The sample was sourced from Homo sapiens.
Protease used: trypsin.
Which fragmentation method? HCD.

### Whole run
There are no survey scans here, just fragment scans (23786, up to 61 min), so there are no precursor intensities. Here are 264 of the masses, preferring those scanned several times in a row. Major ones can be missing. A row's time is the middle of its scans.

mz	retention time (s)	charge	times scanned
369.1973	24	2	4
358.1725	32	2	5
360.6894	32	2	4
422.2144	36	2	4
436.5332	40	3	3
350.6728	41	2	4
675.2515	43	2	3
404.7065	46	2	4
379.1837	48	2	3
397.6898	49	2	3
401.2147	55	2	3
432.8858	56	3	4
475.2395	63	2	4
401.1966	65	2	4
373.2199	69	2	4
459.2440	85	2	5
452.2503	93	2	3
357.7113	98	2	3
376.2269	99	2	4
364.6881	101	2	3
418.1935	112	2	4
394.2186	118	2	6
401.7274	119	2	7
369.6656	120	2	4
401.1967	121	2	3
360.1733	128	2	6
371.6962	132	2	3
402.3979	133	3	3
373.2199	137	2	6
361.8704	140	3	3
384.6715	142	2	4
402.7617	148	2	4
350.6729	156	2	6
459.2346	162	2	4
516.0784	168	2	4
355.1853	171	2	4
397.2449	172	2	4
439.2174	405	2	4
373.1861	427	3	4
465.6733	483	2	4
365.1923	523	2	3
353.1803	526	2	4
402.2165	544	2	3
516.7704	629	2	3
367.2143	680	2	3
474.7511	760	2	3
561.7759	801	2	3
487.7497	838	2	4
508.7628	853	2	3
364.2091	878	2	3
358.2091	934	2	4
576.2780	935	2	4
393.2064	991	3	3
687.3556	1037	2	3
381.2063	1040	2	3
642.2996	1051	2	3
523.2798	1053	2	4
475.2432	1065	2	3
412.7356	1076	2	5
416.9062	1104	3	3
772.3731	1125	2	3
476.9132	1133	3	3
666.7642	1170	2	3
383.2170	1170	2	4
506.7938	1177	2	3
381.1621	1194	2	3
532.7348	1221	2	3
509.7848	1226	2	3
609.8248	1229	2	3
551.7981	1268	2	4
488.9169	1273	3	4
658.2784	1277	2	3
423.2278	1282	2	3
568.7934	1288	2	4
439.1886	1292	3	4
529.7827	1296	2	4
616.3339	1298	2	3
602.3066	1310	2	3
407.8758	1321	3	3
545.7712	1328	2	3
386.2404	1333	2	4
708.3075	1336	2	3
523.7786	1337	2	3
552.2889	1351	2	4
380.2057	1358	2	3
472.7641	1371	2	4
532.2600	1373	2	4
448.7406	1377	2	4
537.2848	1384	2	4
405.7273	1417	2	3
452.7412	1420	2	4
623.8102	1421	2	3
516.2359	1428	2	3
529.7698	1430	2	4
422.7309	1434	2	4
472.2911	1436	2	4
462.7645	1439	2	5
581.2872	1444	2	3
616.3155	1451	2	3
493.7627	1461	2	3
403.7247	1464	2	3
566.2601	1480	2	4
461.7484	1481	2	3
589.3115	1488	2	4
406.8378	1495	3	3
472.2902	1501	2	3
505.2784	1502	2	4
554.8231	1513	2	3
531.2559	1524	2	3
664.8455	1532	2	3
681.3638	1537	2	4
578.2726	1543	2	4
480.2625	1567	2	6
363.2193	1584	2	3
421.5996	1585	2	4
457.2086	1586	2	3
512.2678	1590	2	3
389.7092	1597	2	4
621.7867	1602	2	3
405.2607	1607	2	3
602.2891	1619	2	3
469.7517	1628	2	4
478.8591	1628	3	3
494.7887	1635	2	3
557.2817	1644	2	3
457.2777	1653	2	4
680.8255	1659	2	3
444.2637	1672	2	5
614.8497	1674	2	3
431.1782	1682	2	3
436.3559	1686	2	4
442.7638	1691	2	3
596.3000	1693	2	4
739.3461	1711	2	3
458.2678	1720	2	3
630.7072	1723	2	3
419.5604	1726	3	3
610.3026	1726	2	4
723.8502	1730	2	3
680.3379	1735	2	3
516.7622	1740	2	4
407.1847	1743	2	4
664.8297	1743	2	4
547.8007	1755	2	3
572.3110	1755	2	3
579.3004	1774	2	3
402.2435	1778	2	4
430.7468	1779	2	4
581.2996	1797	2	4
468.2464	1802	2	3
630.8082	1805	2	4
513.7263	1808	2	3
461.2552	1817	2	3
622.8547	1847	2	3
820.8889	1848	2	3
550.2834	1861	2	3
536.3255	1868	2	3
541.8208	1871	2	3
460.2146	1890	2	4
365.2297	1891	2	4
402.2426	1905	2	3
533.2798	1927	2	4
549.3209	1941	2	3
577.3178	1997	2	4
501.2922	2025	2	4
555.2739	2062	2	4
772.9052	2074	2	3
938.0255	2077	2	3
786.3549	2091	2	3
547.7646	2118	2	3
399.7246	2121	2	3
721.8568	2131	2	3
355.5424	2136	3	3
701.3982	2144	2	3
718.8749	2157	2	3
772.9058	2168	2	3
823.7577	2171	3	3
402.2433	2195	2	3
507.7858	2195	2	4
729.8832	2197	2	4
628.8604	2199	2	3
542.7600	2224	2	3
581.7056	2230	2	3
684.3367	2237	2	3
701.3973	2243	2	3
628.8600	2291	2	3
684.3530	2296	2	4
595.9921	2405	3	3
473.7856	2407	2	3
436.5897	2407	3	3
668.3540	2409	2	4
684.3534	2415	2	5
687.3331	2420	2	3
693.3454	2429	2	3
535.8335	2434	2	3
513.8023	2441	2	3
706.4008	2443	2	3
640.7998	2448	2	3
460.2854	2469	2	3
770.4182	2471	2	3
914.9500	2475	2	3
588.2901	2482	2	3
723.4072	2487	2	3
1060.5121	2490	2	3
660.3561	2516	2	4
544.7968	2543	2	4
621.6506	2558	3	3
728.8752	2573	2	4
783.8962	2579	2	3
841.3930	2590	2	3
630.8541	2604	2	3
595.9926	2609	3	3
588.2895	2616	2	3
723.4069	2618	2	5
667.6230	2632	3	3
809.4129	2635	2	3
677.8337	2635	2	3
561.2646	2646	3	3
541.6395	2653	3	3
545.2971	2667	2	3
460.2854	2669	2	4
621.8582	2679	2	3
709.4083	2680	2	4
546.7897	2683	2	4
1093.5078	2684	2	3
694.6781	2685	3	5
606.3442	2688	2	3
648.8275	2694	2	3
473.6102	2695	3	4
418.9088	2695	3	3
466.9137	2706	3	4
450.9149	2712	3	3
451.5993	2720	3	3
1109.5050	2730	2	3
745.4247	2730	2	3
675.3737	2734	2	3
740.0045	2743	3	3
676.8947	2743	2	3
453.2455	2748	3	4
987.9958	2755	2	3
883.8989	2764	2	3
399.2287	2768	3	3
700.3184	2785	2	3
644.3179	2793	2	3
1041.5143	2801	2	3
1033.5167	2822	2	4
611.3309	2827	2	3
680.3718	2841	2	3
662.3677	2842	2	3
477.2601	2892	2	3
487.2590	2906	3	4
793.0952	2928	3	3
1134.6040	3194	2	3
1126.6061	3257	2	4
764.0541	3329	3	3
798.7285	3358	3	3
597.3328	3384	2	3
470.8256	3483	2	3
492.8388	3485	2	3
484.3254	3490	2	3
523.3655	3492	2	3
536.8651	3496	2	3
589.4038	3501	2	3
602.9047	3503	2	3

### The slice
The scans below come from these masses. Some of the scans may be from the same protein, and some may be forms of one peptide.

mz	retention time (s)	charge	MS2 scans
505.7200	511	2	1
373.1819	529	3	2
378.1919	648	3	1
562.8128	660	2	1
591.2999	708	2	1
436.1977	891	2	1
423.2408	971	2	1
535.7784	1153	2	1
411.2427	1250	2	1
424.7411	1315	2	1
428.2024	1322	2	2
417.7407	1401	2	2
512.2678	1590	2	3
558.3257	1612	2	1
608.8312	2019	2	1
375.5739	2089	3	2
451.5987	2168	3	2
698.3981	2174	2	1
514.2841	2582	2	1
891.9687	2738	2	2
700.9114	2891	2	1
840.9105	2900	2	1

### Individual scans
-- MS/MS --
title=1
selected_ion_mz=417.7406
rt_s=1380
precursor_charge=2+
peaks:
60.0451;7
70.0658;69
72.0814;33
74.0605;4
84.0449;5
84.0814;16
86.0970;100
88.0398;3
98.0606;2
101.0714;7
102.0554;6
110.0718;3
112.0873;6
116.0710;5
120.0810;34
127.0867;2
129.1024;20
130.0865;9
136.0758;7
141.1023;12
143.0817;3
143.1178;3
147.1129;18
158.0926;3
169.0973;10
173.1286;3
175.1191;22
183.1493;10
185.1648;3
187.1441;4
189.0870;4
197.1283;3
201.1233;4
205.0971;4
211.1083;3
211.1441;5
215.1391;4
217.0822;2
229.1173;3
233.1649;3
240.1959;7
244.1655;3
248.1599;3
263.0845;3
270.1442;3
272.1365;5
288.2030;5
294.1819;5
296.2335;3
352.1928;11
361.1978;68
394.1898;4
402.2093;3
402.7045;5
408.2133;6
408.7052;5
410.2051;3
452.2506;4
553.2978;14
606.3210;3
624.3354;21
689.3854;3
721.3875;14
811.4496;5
Candidates, best first: {"LPATGTFK": "confident"}
Protein: Period circadian protein homolog 1 (PER1, O15534)
Labelled peaks:
86.0970 imm. L/I
70.0658 imm. P
361.1978 y7^2+
120.0810 imm. F
624.3354 y6
129.1024 y1-18
147.1129 y1
84.0814 imm. K-17
721.3875 y7
553.2978 y5
141.1023 internal PA-28
352.1928 y7-18^2+
169.0973 internal PA
183.1493 a2
130.0865 y1-17
211.1441 b2
294.1819 y2
452.2506 y4
74.0605 imm. T
606.3210 y6-18
270.1442 internal PAT

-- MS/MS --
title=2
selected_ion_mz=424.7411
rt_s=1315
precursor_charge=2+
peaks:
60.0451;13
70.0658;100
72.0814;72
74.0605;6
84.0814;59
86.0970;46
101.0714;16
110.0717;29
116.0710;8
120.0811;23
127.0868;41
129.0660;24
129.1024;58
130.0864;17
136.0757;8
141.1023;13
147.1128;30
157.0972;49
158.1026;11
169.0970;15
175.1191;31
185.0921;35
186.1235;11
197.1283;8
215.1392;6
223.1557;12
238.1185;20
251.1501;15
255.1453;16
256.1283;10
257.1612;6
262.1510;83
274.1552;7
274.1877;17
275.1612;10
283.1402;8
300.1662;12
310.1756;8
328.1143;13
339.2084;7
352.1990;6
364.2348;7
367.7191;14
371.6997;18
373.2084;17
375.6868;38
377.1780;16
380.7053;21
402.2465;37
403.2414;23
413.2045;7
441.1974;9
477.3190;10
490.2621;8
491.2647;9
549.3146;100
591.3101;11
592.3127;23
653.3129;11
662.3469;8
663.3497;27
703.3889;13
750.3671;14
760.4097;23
Candidates, best first: {"AGK[Carbamyl]FQVR": "probable"}
Protein: AP-3 complex subunit mu-1 (AP3M1, Q9Y2T2) (or a close relative)
Labelled peaks:
549.3146 y4
72.0814 imm. V
402.2465 y3
175.1191 y1
129.0660 b2
760.4097 y6-17
120.0811 imm. F
380.7053 y6-17^2+
274.1877 y2
101.0714 a2
703.3889 y5-17
300.1662 b3
275.1612 y4^2+
283.1402 b3-17
257.1612 y2-17
352.1990 y5-17^2+

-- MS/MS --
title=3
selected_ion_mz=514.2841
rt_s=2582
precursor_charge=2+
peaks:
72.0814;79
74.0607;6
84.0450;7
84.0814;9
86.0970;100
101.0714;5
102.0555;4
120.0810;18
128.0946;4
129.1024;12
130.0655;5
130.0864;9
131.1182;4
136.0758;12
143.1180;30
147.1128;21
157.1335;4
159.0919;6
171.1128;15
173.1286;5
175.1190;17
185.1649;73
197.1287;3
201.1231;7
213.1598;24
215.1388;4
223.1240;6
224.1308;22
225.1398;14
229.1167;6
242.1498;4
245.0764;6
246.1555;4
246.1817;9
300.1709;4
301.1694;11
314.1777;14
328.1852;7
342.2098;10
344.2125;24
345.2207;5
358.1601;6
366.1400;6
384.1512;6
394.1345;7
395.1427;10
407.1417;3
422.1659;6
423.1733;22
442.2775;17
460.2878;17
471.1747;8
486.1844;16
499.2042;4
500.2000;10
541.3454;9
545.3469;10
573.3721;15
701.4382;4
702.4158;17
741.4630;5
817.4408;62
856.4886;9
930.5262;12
Candidates, best first: {"[Gln->pyro-Glu]-QNTGVWLVK": "confident"}
Protein: General transcription factor IIF subunit 2 (GTF2F2, P13984)
Labelled peaks:
86.0970 imm. L/I
72.0814 imm. V
147.1128 y1
129.1024 y1-18
545.3469 y4
84.0814 imm. K-17
246.1817 y2
130.0864 y1-17
84.0450 a1
384.1512 b4
74.0607 imm. T
159.0919 imm. W
366.1400 b4-18
101.0714 imm. Q
701.4382 y6
Probably co-isolated: AVDSLVPIGR/2 at m/z 513.80, with b2 171.1128, y1 175.1190, y4 442.2775, y5 541.3454, y7 741.4630, y8 856.4886

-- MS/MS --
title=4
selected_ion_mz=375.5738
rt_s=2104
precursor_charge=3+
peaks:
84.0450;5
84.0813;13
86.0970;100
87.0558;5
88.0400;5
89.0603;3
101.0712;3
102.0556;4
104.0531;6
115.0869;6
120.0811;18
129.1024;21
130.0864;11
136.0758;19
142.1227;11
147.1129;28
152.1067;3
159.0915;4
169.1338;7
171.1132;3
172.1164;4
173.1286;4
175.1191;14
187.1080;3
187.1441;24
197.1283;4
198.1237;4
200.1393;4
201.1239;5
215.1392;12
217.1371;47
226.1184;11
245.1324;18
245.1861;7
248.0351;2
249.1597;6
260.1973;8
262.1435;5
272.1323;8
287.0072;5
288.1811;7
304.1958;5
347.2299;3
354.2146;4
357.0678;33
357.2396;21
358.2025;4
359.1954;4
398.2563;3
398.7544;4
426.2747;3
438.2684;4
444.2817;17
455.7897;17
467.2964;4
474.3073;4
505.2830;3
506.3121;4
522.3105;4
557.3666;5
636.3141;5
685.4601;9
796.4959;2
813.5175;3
Candidates, best first: {"ITPQKLPSLK": "confident"}
Protein: AP-3 complex subunit mu-1 (AP3M1, Q9Y2T2)
Labelled peaks:
86.0970 imm. L/I
147.1129 y1
187.1441 a2
129.1024 y1-18
444.2817 y4
455.7897 y8^2+
84.0813 imm. K-17
215.1392 b2
226.1184 internal PQ
130.0864 y1-17
685.4601 y6
260.1973 y2
201.1239 internal SL
557.3666 y5
304.1958 y8^3+
84.0450 imm. Q-17
198.1237 internal PQ-28
173.1286 internal SL-28
398.7544 y7-17^2+
197.1283 b2-18
467.2964 internal PQKL
506.3121 y9^2+
354.2146 internal PQK
398.2563 y7-18^2+
101.0712 imm. Q
813.5175 y7
426.2747 y4-18
347.2299 y3
796.4959 y7-17

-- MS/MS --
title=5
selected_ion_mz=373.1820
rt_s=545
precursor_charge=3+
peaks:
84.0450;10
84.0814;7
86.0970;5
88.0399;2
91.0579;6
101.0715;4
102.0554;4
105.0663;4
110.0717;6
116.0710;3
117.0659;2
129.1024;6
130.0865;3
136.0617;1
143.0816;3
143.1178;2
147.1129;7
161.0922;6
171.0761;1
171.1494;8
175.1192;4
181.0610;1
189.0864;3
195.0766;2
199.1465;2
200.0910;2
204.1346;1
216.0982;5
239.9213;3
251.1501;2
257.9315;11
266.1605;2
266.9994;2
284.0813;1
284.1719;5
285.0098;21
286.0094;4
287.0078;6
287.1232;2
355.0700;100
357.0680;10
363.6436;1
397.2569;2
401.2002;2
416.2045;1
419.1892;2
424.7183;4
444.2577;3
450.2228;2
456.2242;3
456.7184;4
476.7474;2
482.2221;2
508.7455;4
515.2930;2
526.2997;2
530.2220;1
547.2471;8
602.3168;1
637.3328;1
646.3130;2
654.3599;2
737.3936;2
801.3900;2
Candidates, best first: {"TSQM[Oxidation]QELHK": "confident"}
Protein: U4/U6 small nuclear ribonucleoprotein Prp4 (PRPF4, O43172)
Labelled peaks:
84.0450 imm. E-18
147.1129 y1
84.0814 imm. K-17
161.0922 a2
110.0717 imm. H
129.1024 y1-18
284.1719 y2
86.0970 imm. L/I
101.0715 imm. Q
102.0554 imm. E
508.7455 y8^2+
456.7184 y7-17^2+
130.0865 y1-17
456.2242 y7-18^2+
189.0864 b2
801.3900 y6
397.2569 y3
266.1605 y2-18
476.7474 y8-64^2+
737.3936 y6-64
654.3599 y5
526.2997 y4
401.2002 y6^2+
637.3328 y5-17
171.0761 b2-18

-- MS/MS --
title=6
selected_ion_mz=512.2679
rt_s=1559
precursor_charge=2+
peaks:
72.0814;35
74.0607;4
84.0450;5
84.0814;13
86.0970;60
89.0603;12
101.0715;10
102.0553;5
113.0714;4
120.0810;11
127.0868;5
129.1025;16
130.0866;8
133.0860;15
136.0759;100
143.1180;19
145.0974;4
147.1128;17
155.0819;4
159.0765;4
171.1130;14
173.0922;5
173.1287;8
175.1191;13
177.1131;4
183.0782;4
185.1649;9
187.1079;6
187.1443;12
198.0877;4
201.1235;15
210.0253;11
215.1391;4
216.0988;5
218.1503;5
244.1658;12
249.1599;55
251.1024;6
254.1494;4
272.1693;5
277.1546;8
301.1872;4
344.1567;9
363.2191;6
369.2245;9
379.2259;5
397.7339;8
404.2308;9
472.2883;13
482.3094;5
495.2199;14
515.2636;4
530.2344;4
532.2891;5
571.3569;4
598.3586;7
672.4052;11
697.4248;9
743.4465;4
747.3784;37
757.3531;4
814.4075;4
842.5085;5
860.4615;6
Candidates, best first: {"YLSQQWAK": "confident"}
Protein: General transcription factor IIF subunit 2 (GTF2F2, P13984)
Labelled peaks:
136.0759 imm. Y
86.0970 imm. L/I
249.1599 a2
747.3784 y6
147.1128 y1
129.1025 y1-18
201.1235 y2-17
84.0814 imm. K-17
101.0715 imm. Q
404.2308 y3
344.1567 internal SQQ
277.1546 b2
130.0866 y1-17
860.4615 y7
84.0450 imm. Q-17
218.1503 y2
216.0988 internal SQ
532.2891 y4
198.0877 internal SQ-18
530.2344 internal SQQW
515.2636 y4-17

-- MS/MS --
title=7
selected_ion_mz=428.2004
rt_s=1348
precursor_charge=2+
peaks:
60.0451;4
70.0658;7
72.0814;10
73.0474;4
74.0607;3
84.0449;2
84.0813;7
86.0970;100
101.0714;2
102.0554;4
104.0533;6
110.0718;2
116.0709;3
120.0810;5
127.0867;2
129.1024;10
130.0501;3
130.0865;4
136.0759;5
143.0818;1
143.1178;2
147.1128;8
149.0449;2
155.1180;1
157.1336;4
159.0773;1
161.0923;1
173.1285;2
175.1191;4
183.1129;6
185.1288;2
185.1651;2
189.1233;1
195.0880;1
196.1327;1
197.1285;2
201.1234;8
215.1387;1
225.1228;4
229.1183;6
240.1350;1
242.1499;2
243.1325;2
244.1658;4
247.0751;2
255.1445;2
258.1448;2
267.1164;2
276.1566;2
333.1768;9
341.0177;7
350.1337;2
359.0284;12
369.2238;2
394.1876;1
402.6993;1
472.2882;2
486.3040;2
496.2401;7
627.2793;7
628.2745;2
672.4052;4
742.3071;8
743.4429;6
Candidates, best first: {"LDMYGEK": "confident"}
Protein: AP-3 complex subunit mu-1 (AP3M1, Q9Y2T2) (or a close relative)
Labelled peaks:
86.0970 imm. L/I
129.1024 y1-18
333.1768 y3
201.1234 a2
742.3071 y6
147.1128 y1
496.2401 y4
627.2793 y5
84.0813 imm. K-17
229.1183 b2
104.0533 imm. M
136.0759 imm. Y
102.0554 imm. E
130.0865 y1-17
258.1448 y2-18
276.1566 y2
84.0449 imm. E-18
350.1337 internal YGE
247.0751 internal DM

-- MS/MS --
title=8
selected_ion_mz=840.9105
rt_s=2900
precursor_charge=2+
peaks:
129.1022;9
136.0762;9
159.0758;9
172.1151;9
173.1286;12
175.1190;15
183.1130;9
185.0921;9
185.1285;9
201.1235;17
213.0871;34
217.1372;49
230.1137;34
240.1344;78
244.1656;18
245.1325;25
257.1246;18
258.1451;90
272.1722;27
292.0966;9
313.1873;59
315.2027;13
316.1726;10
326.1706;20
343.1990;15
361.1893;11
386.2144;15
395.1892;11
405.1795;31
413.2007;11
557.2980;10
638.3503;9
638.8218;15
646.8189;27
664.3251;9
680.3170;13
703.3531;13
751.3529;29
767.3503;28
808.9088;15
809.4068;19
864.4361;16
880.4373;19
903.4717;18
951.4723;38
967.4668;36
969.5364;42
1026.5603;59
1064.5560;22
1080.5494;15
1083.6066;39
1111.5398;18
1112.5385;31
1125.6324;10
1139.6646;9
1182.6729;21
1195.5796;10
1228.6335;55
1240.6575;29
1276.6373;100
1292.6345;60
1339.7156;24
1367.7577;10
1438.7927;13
Candidates, best first: {"LSGMPDLSLSFM[Oxidation]NPR": "probable", "LSGM[Oxidation]PDLSLSFMNPR": "unlikely"}
Positional isomers that this scan does not fully resolve.
Protein: AP-3 complex subunit mu-1 (AP3M1, Q9Y2T2)
Labelled peaks for the leading candidate:
258.1451 b3
240.1344 b3-18
1292.6345 y11
1228.6335 y11-64
967.4668 y8
767.3503 y6
646.8189 y11^2+
272.1722 y2
326.1706 internal PDL
880.4373 y7
809.4068 prec-64^2+ 13C
903.4717 y8-64
201.1235 b2
1080.5494 y9
808.9088 prec-64^2+
386.2144 y3
175.1190 y1
703.3531 y6-64
680.3170 y5
173.1286 a2
413.2007 internal PDLS
1195.5796 y10
183.1130 b2-18

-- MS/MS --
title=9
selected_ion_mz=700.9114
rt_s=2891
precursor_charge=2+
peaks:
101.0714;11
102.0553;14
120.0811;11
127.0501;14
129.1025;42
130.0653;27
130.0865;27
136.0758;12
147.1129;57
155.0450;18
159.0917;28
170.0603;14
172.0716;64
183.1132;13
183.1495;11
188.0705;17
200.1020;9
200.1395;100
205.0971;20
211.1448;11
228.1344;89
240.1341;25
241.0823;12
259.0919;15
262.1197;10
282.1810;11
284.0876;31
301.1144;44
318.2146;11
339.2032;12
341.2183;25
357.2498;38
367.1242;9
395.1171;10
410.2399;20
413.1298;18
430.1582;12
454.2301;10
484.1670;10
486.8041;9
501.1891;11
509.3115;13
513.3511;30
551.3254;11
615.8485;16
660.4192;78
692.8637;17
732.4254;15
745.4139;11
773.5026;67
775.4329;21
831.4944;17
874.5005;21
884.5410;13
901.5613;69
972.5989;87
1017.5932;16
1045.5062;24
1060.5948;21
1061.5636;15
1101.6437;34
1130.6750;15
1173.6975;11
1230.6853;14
Candidates, best first: {"NILSVVGTDALK[Carbamyl]K": "probable"}
Protein: U4/U6 small nuclear ribonucleoprotein Prp4 (PRPF4, O43172)
Labelled peaks:
200.1395 a2
228.1344 b2
147.1129 y1
129.1025 y1-18
130.0865 y1-17
341.2183 b3
775.4329 y7
1060.5948 y10
874.5005 y8
410.2399 b4-18
509.3115 b5-18
318.2146 y2

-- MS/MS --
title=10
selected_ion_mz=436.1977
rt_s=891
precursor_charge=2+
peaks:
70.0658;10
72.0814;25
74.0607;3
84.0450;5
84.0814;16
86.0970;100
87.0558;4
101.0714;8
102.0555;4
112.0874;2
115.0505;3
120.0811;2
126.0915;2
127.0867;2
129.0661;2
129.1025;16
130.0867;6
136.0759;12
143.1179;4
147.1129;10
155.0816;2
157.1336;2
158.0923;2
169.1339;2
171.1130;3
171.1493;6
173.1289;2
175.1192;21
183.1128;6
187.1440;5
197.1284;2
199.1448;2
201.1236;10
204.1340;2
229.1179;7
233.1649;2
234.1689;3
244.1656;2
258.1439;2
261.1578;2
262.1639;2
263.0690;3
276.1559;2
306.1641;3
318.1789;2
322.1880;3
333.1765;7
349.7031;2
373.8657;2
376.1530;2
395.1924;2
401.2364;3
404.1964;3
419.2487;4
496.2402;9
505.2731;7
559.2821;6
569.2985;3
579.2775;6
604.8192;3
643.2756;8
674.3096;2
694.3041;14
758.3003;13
Compared with scan 7, this peptide measures about 15.99 Da heavier. Recurring here: scan 7's b2, y1, y2, y3 and y4. Shifted by that mass: that scan's y5 to 643.2756, y6 to 758.3003.
Candidates, best first: {"LDM[Oxidation]YGEK": "confident"}
Protein: AP-3 complex subunit mu-1 (AP3M1, Q9Y2T2) (or a close relative)
Labelled peaks:
86.0970 imm. L/I
129.1025 y1-18
84.0814 imm. K-17
694.3041 y6-64
758.3003 y6
136.0759 imm. Y
147.1129 y1
201.1236 a2
496.2402 y4
643.2756 y5
333.1765 y3
229.1179 b2
130.0867 y1-17
579.2775 y5-64
84.0450 imm. E-18
102.0555 imm. E
263.0690 internal DM[Oxidation]
404.1964 prec-64^2+
258.1439 y2-18
376.1530 b3
276.1559 y2

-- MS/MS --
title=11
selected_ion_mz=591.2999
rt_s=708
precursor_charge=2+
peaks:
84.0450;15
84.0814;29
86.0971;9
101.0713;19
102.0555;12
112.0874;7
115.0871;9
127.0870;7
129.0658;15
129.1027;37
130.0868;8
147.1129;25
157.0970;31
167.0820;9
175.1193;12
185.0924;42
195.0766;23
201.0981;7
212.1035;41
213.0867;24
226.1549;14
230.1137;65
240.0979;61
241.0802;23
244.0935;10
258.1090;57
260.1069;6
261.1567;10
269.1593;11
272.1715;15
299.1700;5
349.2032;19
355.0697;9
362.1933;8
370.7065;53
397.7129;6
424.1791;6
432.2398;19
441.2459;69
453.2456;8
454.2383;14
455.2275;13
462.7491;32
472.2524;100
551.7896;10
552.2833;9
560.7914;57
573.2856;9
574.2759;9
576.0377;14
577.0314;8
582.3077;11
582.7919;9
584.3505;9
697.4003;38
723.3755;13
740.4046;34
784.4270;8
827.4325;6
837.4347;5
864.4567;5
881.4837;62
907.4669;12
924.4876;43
Candidates, best first: {"QEPSPK[Carbamyl]PNNK": "probable"}
Protein: Cleavage and polyadenylation specificity factor subunit 7 (CPSF7, Q8N684)
Labelled peaks:
472.2524 y4
230.1137 a2
240.0979 b2-18
258.1090 b2
370.7065 y6^2+
924.4876 y8
185.0924 internal PS
212.1035 internal PN
129.1027 y1-18
740.4046 y6
462.7491 y8^2+
157.0970 internal PS-28
84.0814 imm. K-17
147.1129 y1
241.0802 b2-17
101.0713 a1
84.0450 imm. E-18
454.2383 y8-17^2+
723.3755 y6-17
455.2275 y4-17
907.4669 y8-17
102.0555 imm. E
269.1593 internal PK[Carbamyl]
261.1567 y2
167.0820 internal PS-18
582.7919 prec-17^2+
453.2456 internal PSPK[Carbamyl]
362.1933 y6-17^2+
130.0868 y1-17
827.4325 y7
424.1791 b4-18

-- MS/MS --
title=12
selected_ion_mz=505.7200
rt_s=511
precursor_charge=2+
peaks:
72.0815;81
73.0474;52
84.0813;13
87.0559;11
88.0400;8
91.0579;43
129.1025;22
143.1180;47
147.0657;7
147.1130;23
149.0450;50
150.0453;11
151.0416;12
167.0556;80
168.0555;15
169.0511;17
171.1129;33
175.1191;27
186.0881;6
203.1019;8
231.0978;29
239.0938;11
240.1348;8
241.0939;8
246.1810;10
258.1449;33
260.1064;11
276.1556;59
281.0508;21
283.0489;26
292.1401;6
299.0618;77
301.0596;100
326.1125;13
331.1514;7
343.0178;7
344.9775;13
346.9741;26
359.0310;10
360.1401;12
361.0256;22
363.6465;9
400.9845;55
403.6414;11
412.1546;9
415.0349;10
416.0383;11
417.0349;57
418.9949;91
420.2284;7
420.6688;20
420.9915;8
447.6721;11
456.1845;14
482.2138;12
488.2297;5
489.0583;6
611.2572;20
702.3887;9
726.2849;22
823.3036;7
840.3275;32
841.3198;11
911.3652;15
Candidates, best first: {"VANDERC[Trioxidation]R": "probable"}
Protein: Cleavage and polyadenylation specificity factor subunit 7 (CPSF7, Q8N684)
Labelled peaks:
72.0815 imm. V
143.1180 a2
171.1129 b2
840.3275 y6
175.1191 y1
726.2849 y5
420.6688 y6^2+
611.2572 y4
911.3652 y7
456.1845 y7^2+
326.1125 y2
482.2138 y3
447.6721 y7-17^2+
87.0559 imm. N
363.6465 y5^2+
412.1546 y6-17^2+
88.0400 imm. D
823.3036 y6-17

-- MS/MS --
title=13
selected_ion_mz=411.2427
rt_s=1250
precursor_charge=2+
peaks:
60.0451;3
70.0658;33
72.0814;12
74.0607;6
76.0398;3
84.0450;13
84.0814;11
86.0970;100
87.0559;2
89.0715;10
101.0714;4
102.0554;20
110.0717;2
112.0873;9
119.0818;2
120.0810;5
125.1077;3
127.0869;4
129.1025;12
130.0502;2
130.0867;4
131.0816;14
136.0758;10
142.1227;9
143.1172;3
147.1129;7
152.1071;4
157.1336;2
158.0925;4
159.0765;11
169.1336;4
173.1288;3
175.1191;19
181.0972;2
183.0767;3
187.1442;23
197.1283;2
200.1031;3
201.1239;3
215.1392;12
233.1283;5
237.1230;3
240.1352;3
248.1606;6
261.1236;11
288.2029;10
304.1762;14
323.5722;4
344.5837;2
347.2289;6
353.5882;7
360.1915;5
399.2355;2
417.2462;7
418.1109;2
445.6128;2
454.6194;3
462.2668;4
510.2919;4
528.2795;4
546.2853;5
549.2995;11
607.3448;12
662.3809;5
Candidates, best first: {"LTPYVTK": "confident"}
Protein: Period circadian protein homolog 1 (PER1, O15534)
Labelled peaks:
86.0970 imm. L/I
70.0658 imm. P
187.1442 a2
304.1762 y5^2+
215.1392 b2
129.1025 y1-18
72.0814 imm. V
607.3448 y5
84.0814 imm. K-17
261.1236 internal PY
136.0758 imm. Y
147.1129 y1
248.1606 y2
74.0607 imm. T
347.2289 y3
360.1915 internal PYV
233.1283 internal PY-28
510.2919 y4
130.0867 y1-17
201.1239 internal VT
173.1288 internal VT-28
197.1283 b2-18

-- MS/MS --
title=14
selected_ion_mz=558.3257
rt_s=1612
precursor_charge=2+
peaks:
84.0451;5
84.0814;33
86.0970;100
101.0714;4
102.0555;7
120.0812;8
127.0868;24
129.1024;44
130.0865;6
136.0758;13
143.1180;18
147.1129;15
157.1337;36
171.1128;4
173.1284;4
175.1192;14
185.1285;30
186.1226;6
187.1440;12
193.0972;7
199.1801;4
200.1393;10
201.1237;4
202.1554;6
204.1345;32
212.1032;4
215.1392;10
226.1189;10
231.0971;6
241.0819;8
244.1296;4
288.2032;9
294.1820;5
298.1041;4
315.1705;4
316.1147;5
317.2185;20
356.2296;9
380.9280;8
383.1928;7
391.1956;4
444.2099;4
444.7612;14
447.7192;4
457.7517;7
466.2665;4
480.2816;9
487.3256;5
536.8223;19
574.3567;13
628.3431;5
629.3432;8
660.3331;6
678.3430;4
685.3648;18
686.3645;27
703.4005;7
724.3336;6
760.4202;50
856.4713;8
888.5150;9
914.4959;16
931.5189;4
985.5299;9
Candidates, best first: {"LAK[Carbamyl]GESGILGK": "probable"}
Protein: U4/U6 small nuclear ribonucleoprotein Prp4 (PRPF4, O43172)
Labelled peaks:
86.0970 imm. L/I
760.4202 y8
129.1024 y1-18
157.1337 a2
84.0814 imm. K-17
204.1345 y2
185.1285 b2
317.2185 y3
143.1180 internal GI-28
914.4959 y9-17
147.1129 y1
574.3567 y6
356.2296 b3
985.5299 y10-17
102.0555 imm. E
703.4005 y7
457.7517 y9-17^2+
130.0865 y1-17
186.1226 y2-18
84.0451 imm. E-18
487.3256 y5
931.5189 y9
315.1705 b6^2+
171.1128 internal GI
466.2665 y9^2+

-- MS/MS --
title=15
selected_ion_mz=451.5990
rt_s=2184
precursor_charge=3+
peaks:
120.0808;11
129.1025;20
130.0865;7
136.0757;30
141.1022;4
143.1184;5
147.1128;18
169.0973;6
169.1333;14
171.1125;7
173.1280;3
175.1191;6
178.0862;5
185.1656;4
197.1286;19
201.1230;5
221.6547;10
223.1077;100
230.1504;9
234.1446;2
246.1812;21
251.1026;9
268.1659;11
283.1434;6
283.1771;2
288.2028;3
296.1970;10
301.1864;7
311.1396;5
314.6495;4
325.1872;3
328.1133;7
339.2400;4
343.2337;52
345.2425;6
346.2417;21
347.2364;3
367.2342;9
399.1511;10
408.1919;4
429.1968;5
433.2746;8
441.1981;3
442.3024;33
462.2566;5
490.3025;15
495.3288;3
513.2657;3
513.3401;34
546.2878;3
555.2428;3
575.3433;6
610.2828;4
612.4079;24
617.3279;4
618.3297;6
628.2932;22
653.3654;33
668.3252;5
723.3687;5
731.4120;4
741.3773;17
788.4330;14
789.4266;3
Candidates, best first: {"TKAPDDLVAPVVK": "confident"}
Protein: U4/U6 small nuclear ribonucleoprotein Prp4 (PRPF4, O43172)
Labelled peaks:
513.3401 y5
442.3024 y4
612.4079 y6
628.2932 b6
246.1812 y2
129.1025 y1-18
147.1128 y1
741.3773 b7
268.1659 internal VAP
399.1511 internal APDD
221.6547 y4^2+
296.1970 internal PVV
230.1504 b2
367.2342 internal VAPV
328.1133 internal PDD
130.0865 y1-17
301.1864 b3
723.3687 b7-18
610.2828 b6-18
314.6495 b6^2+
173.1280 y3^2+
513.2657 b5
441.1981 internal PDDL
283.1771 b3-18

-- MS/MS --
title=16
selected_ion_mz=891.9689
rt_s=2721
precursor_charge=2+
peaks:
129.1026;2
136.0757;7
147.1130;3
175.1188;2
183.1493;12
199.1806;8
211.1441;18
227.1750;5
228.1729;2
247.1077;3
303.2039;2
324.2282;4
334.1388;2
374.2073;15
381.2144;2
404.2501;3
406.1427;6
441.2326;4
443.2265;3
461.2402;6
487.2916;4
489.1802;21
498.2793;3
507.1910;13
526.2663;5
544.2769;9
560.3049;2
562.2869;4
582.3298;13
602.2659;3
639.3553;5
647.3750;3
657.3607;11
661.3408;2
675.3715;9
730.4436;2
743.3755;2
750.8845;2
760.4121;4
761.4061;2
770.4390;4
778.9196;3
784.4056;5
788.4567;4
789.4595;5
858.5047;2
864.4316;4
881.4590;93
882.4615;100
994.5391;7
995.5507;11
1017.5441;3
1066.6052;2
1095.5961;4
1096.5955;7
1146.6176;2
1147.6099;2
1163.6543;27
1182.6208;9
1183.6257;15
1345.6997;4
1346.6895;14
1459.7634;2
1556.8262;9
Candidates, best first: {"C[Pyro-carbamidomethyl]VYTIPAHQNLVTGVK": "likely"}
Protein: U4/U6 small nuclear ribonucleoprotein Prp4 (PRPF4, O43172), if the peptide is right
Labelled peaks:
1163.6543 y11
489.1802 b4-18
582.3298 y11^2+
507.1910 b4
136.0757 imm. Y
406.1427 b3
602.2659 b5-18
147.1130 y1
404.2501 y4
129.1026 y1-18
858.5047 y8
661.3408 internal PAHQNL
228.1729 y2-18
1146.6176 y11-17
303.2039 y3
730.4436 y7
1066.6052 y10

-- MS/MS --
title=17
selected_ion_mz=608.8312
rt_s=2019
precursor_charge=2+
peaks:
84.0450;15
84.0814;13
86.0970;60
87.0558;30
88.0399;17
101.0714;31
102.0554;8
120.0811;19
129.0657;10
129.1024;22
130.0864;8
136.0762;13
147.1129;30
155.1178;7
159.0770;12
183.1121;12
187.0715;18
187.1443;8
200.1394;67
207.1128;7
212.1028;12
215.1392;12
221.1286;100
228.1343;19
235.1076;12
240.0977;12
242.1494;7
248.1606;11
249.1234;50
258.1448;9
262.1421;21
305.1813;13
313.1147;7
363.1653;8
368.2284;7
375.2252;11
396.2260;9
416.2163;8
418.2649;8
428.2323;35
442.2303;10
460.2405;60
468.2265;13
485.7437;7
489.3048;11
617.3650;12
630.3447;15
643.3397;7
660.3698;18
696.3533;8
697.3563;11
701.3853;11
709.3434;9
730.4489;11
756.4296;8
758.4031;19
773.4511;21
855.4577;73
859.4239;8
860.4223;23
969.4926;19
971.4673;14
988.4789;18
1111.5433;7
Candidates, best first: {"GESGILGK[Carbamyl]DGLK": "possible"}
Protein: U4/U6 small nuclear ribonucleoprotein Prp4 (PRPF4, O43172), if the peptide is right
Labelled peaks:
86.0970 imm. L/I
147.1129 y1
129.1024 y1-18
773.4511 y7
187.0715 b2
660.3698 y6
88.0399 imm. D
84.0450 imm. E-18
84.0814 imm. K-17
159.0770 a2
102.0554 imm. E
130.0864 y1-17
756.4296 y7-17
313.1147 b4-18
643.3397 y6-17

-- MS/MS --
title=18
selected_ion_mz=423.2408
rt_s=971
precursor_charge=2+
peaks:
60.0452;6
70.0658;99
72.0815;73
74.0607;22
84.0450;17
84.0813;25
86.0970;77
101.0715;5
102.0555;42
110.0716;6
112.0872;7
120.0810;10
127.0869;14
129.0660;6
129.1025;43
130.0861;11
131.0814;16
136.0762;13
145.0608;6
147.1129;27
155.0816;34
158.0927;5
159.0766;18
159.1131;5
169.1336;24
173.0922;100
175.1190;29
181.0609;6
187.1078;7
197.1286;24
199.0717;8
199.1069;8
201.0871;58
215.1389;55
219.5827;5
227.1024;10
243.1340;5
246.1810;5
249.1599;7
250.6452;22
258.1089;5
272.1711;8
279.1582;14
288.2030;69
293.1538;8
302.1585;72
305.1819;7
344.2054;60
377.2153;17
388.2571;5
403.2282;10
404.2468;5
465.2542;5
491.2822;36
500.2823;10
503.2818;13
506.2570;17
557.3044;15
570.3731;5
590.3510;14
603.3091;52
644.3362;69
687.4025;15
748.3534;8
Candidates, best first: {"TGPVSVGTK": "confident"}
Protein: Period circadian protein homolog 1 (PER1, O15534)
Labelled peaks:
70.0658 imm. P
72.0815 imm. V
344.2054 y7^2+
129.1025 y1-18
491.2822 y5
147.1129 y1
84.0813 imm. K-17
74.0607 a1
159.0766 b2
131.0814 a2
687.4025 y7
590.3510 y6
130.0861 y1-17
305.1819 y3
60.0452 imm. S
404.2468 y4

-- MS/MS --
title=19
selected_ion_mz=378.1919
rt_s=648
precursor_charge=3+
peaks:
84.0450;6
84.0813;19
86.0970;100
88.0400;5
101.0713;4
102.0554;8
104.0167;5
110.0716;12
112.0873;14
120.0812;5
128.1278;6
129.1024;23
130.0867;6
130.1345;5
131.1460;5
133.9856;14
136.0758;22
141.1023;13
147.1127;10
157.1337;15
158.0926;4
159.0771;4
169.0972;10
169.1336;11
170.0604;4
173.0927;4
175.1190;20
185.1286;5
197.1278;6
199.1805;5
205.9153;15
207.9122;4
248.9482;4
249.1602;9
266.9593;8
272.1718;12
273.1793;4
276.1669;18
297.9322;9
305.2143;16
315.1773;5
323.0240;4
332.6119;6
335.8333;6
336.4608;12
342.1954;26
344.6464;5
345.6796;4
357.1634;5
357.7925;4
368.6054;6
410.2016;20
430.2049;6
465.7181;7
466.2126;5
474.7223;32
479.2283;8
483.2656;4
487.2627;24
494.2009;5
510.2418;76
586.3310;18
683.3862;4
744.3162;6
Candidates, best first: {"LAEEREETR": "confident"}
Protein: Microprocessor complex subunit DGCR8 (DGCR8, Q8WYQ5)
Labelled peaks:
86.0970 imm. L/I
510.2418 y8^2+
474.7223 y7^2+
175.1190 y1
410.2016 y6^2+
276.1669 y2
157.1337 a2
112.0873 imm. R-17
102.0554 imm. E
465.7181 y7-18^2+
84.0450 imm. E-18
185.1286 b2
466.2126 y7-17^2+
345.6796 y5^2+
158.0926 y1-17

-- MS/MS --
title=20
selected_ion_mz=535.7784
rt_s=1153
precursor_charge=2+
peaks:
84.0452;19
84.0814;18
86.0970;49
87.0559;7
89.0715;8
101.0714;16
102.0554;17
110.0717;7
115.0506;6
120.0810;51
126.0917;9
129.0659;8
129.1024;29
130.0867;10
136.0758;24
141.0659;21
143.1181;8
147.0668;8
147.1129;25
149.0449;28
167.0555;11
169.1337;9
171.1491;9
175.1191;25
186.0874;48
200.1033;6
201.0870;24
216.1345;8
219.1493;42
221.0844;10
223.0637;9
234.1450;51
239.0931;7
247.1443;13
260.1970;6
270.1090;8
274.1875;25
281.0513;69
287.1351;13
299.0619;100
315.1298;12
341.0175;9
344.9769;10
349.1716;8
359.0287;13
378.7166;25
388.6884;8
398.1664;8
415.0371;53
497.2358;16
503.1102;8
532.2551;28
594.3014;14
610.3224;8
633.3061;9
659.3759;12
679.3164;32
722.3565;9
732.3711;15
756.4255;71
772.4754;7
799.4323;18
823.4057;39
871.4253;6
Candidates, best first: {"GGAEPGDQVIK": "confident"}
Protein: Period circadian protein homolog 1 (PER1, O15534)
Labelled peaks:
756.4255 y7
86.0970 imm. L/I
186.0874 b3
129.1024 y1-18
147.1129 y1
378.7166 y7^2+
84.0452 imm. E-18
84.0814 imm. K-17
102.0554 imm. E
497.2358 internal PGDQV
101.0714 imm. Q
287.1351 a4
315.1298 b4
659.3759 y6
130.0867 y1-17
610.3224 internal PGDQVI
270.1090 internal PGD
398.1664 internal PGDQ
87.0559 a2
115.0506 b2
260.1970 y2

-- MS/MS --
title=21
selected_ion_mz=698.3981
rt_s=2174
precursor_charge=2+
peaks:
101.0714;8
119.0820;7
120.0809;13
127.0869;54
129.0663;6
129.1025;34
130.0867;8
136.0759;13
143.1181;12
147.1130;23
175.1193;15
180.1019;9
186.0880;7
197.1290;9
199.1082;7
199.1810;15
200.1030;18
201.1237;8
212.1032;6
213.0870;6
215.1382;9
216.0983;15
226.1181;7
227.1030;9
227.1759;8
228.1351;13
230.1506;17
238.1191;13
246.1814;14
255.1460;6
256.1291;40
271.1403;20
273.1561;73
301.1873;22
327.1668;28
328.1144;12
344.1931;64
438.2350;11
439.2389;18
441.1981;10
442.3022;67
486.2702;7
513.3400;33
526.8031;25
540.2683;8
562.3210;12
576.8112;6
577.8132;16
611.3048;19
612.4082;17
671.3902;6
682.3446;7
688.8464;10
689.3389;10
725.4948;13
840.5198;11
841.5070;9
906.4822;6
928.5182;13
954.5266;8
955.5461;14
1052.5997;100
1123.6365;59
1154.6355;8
Relative to scan 15, this peptide measures about 43.01 Da heavier. Recurring here: scan 15's y1, y2, y4, y5 and y6. Moved by the same mass: scan 15's b2 to 273.1561, b3 to 344.1931.
Candidates, best first: {"TK[Carbamyl]APDDLVAPVVK": "probable"}
Protein: U4/U6 small nuclear ribonucleoprotein Prp4 (PRPF4, O43172)
Labelled peaks:
1052.5997 y10
273.1561 b2
442.3022 y4
344.1931 b3
1123.6365 y11
256.1291 b2-17
129.1025 y1-18
513.3400 y5
327.1668 b3-17
526.8031 y10^2+
147.1130 y1
611.3048 internal PDDLVA
612.4082 y6
955.5461 y9
246.1814 y2
725.4948 y7
562.3210 y11^2+
328.1144 internal PDD
840.5198 y8
441.1981 internal PDDL
197.1290 internal PV
540.2683 internal PDDLV
130.0867 y1-17
213.0870 internal PD
255.1460 b2-18

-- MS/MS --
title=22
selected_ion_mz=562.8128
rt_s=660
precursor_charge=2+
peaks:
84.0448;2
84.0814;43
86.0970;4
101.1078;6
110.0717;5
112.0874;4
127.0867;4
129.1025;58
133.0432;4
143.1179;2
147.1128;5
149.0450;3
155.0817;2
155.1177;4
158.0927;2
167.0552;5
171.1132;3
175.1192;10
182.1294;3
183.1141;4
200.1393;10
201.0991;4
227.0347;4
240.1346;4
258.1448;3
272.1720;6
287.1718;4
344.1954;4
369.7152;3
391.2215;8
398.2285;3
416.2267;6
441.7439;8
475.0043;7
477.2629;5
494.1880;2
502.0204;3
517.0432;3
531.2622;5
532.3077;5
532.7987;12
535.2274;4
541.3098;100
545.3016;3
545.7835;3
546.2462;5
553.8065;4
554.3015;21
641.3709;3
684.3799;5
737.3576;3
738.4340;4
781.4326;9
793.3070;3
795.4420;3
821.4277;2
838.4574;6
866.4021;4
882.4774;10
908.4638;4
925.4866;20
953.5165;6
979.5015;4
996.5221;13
Candidates, best first: {"KASGPPK[Carbamyl]GPSR": "probable"}
Protein: Cysteine-rich protein 2 (CRIP2, P52943)
Labelled peaks:
84.0814 imm. K-17
554.3015 prec-17^2+
925.4866 y9
996.5221 y10
200.1393 b2
175.1192 y1
781.4326 y7
391.2215 y7^2+
838.4574 y8
101.1078 a1
416.2267 y4
684.3799 y6
553.8065 prec-18^2+
908.4638 y9-17
344.1954 b4
287.1718 b3
979.5015 y10-17
183.1141 b2-17
112.0874 imm. R-17
182.1294 b2-18
821.4277 y8-17
158.0927 y1-17

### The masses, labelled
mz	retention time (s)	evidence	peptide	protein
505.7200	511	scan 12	VANDERC[Trioxidation]R	CPSF7
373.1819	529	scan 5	TSQM[Oxidation]QELHK	PRPF4
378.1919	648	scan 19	LAEEREETR	DGCR8
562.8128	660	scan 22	KASGPPK[Carbamyl]GPSR	CRIP2
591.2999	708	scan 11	QEPSPK[Carbamyl]PNNK	CPSF7
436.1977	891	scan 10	LDM[Oxidation]YGEK	AP3M1 (or a close relative)
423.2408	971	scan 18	TGPVSVGTK	PER1
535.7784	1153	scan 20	GGAEPGDQVIK	PER1
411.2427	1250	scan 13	LTPYVTK	PER1
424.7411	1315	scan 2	AGK[Carbamyl]FQVR	AP3M1 (or a close relative)
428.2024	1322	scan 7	LDMYGEK	AP3M1 (or a close relative)
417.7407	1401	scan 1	LPATGTFK	PER1
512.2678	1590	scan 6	YLSQQWAK	GTF2F2
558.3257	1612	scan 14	LAK[Carbamyl]GESGILGK	PRPF4
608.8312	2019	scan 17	GESGILGK[Carbamyl]DGLK (only a guess)	PRPF4, if the peptide is right
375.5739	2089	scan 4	ITPQKLPSLK	AP3M1
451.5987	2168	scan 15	TKAPDDLVAPVVK	PRPF4
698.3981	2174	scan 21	TK[Carbamyl]APDDLVAPVVK	PRPF4
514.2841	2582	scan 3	[Gln->pyro-Glu]-QNTGVWLVK	GTF2F2
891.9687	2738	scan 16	C[Pyro-carbamidomethyl]VYTIPAHQNLVTGVK (uncertain)	PRPF4, if the peptide is right
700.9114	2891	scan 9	NILSVVGTDALK[Carbamyl]K	PRPF4
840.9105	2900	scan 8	LSGMPDLSLSFM[Oxidation]NPR (site uncertain)	AP3M1

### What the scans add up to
- Scans 1, 13, 18 and 20: 4 peptides of Period circadian protein homolog 1 (PER1, O15534). These scans cover residues 318-324, 577-584, 670-678 and 1113-1123 of its 1290 residues.
- Scans 2, 4, 7, 8 and 10: 4 peptides of AP-3 complex subunit mu-1 (AP3M1, Q9Y2T2). These scans cover residues 212-226, 346-355, 392-398 and 411-417 of its 418 residues. 2 of the peptides could also come from a close relative.
- Scans 3 and 6: 2 peptides of General transcription factor IIF subunit 2 (GTF2F2, P13984). These scans cover residues 14-22 and 26-33 of its 249 residues.
- Scans 5, 9, 14, 15 and 21: 4 peptides of U4/U6 small nuclear ribonucleoprotein Prp4 (PRPF4, O43172). These scans cover residues 14-26, 43-53, 135-147 and 208-216 of its 522 residues. Scans 16 and 17 may belong here too.
- Scans 11 and 12: 2 peptides of Cleavage and polyadenylation specificity factor subunit 7 (CPSF7, Q8N684). These scans cover residues 57-66 and 383-390 of its 471 residues.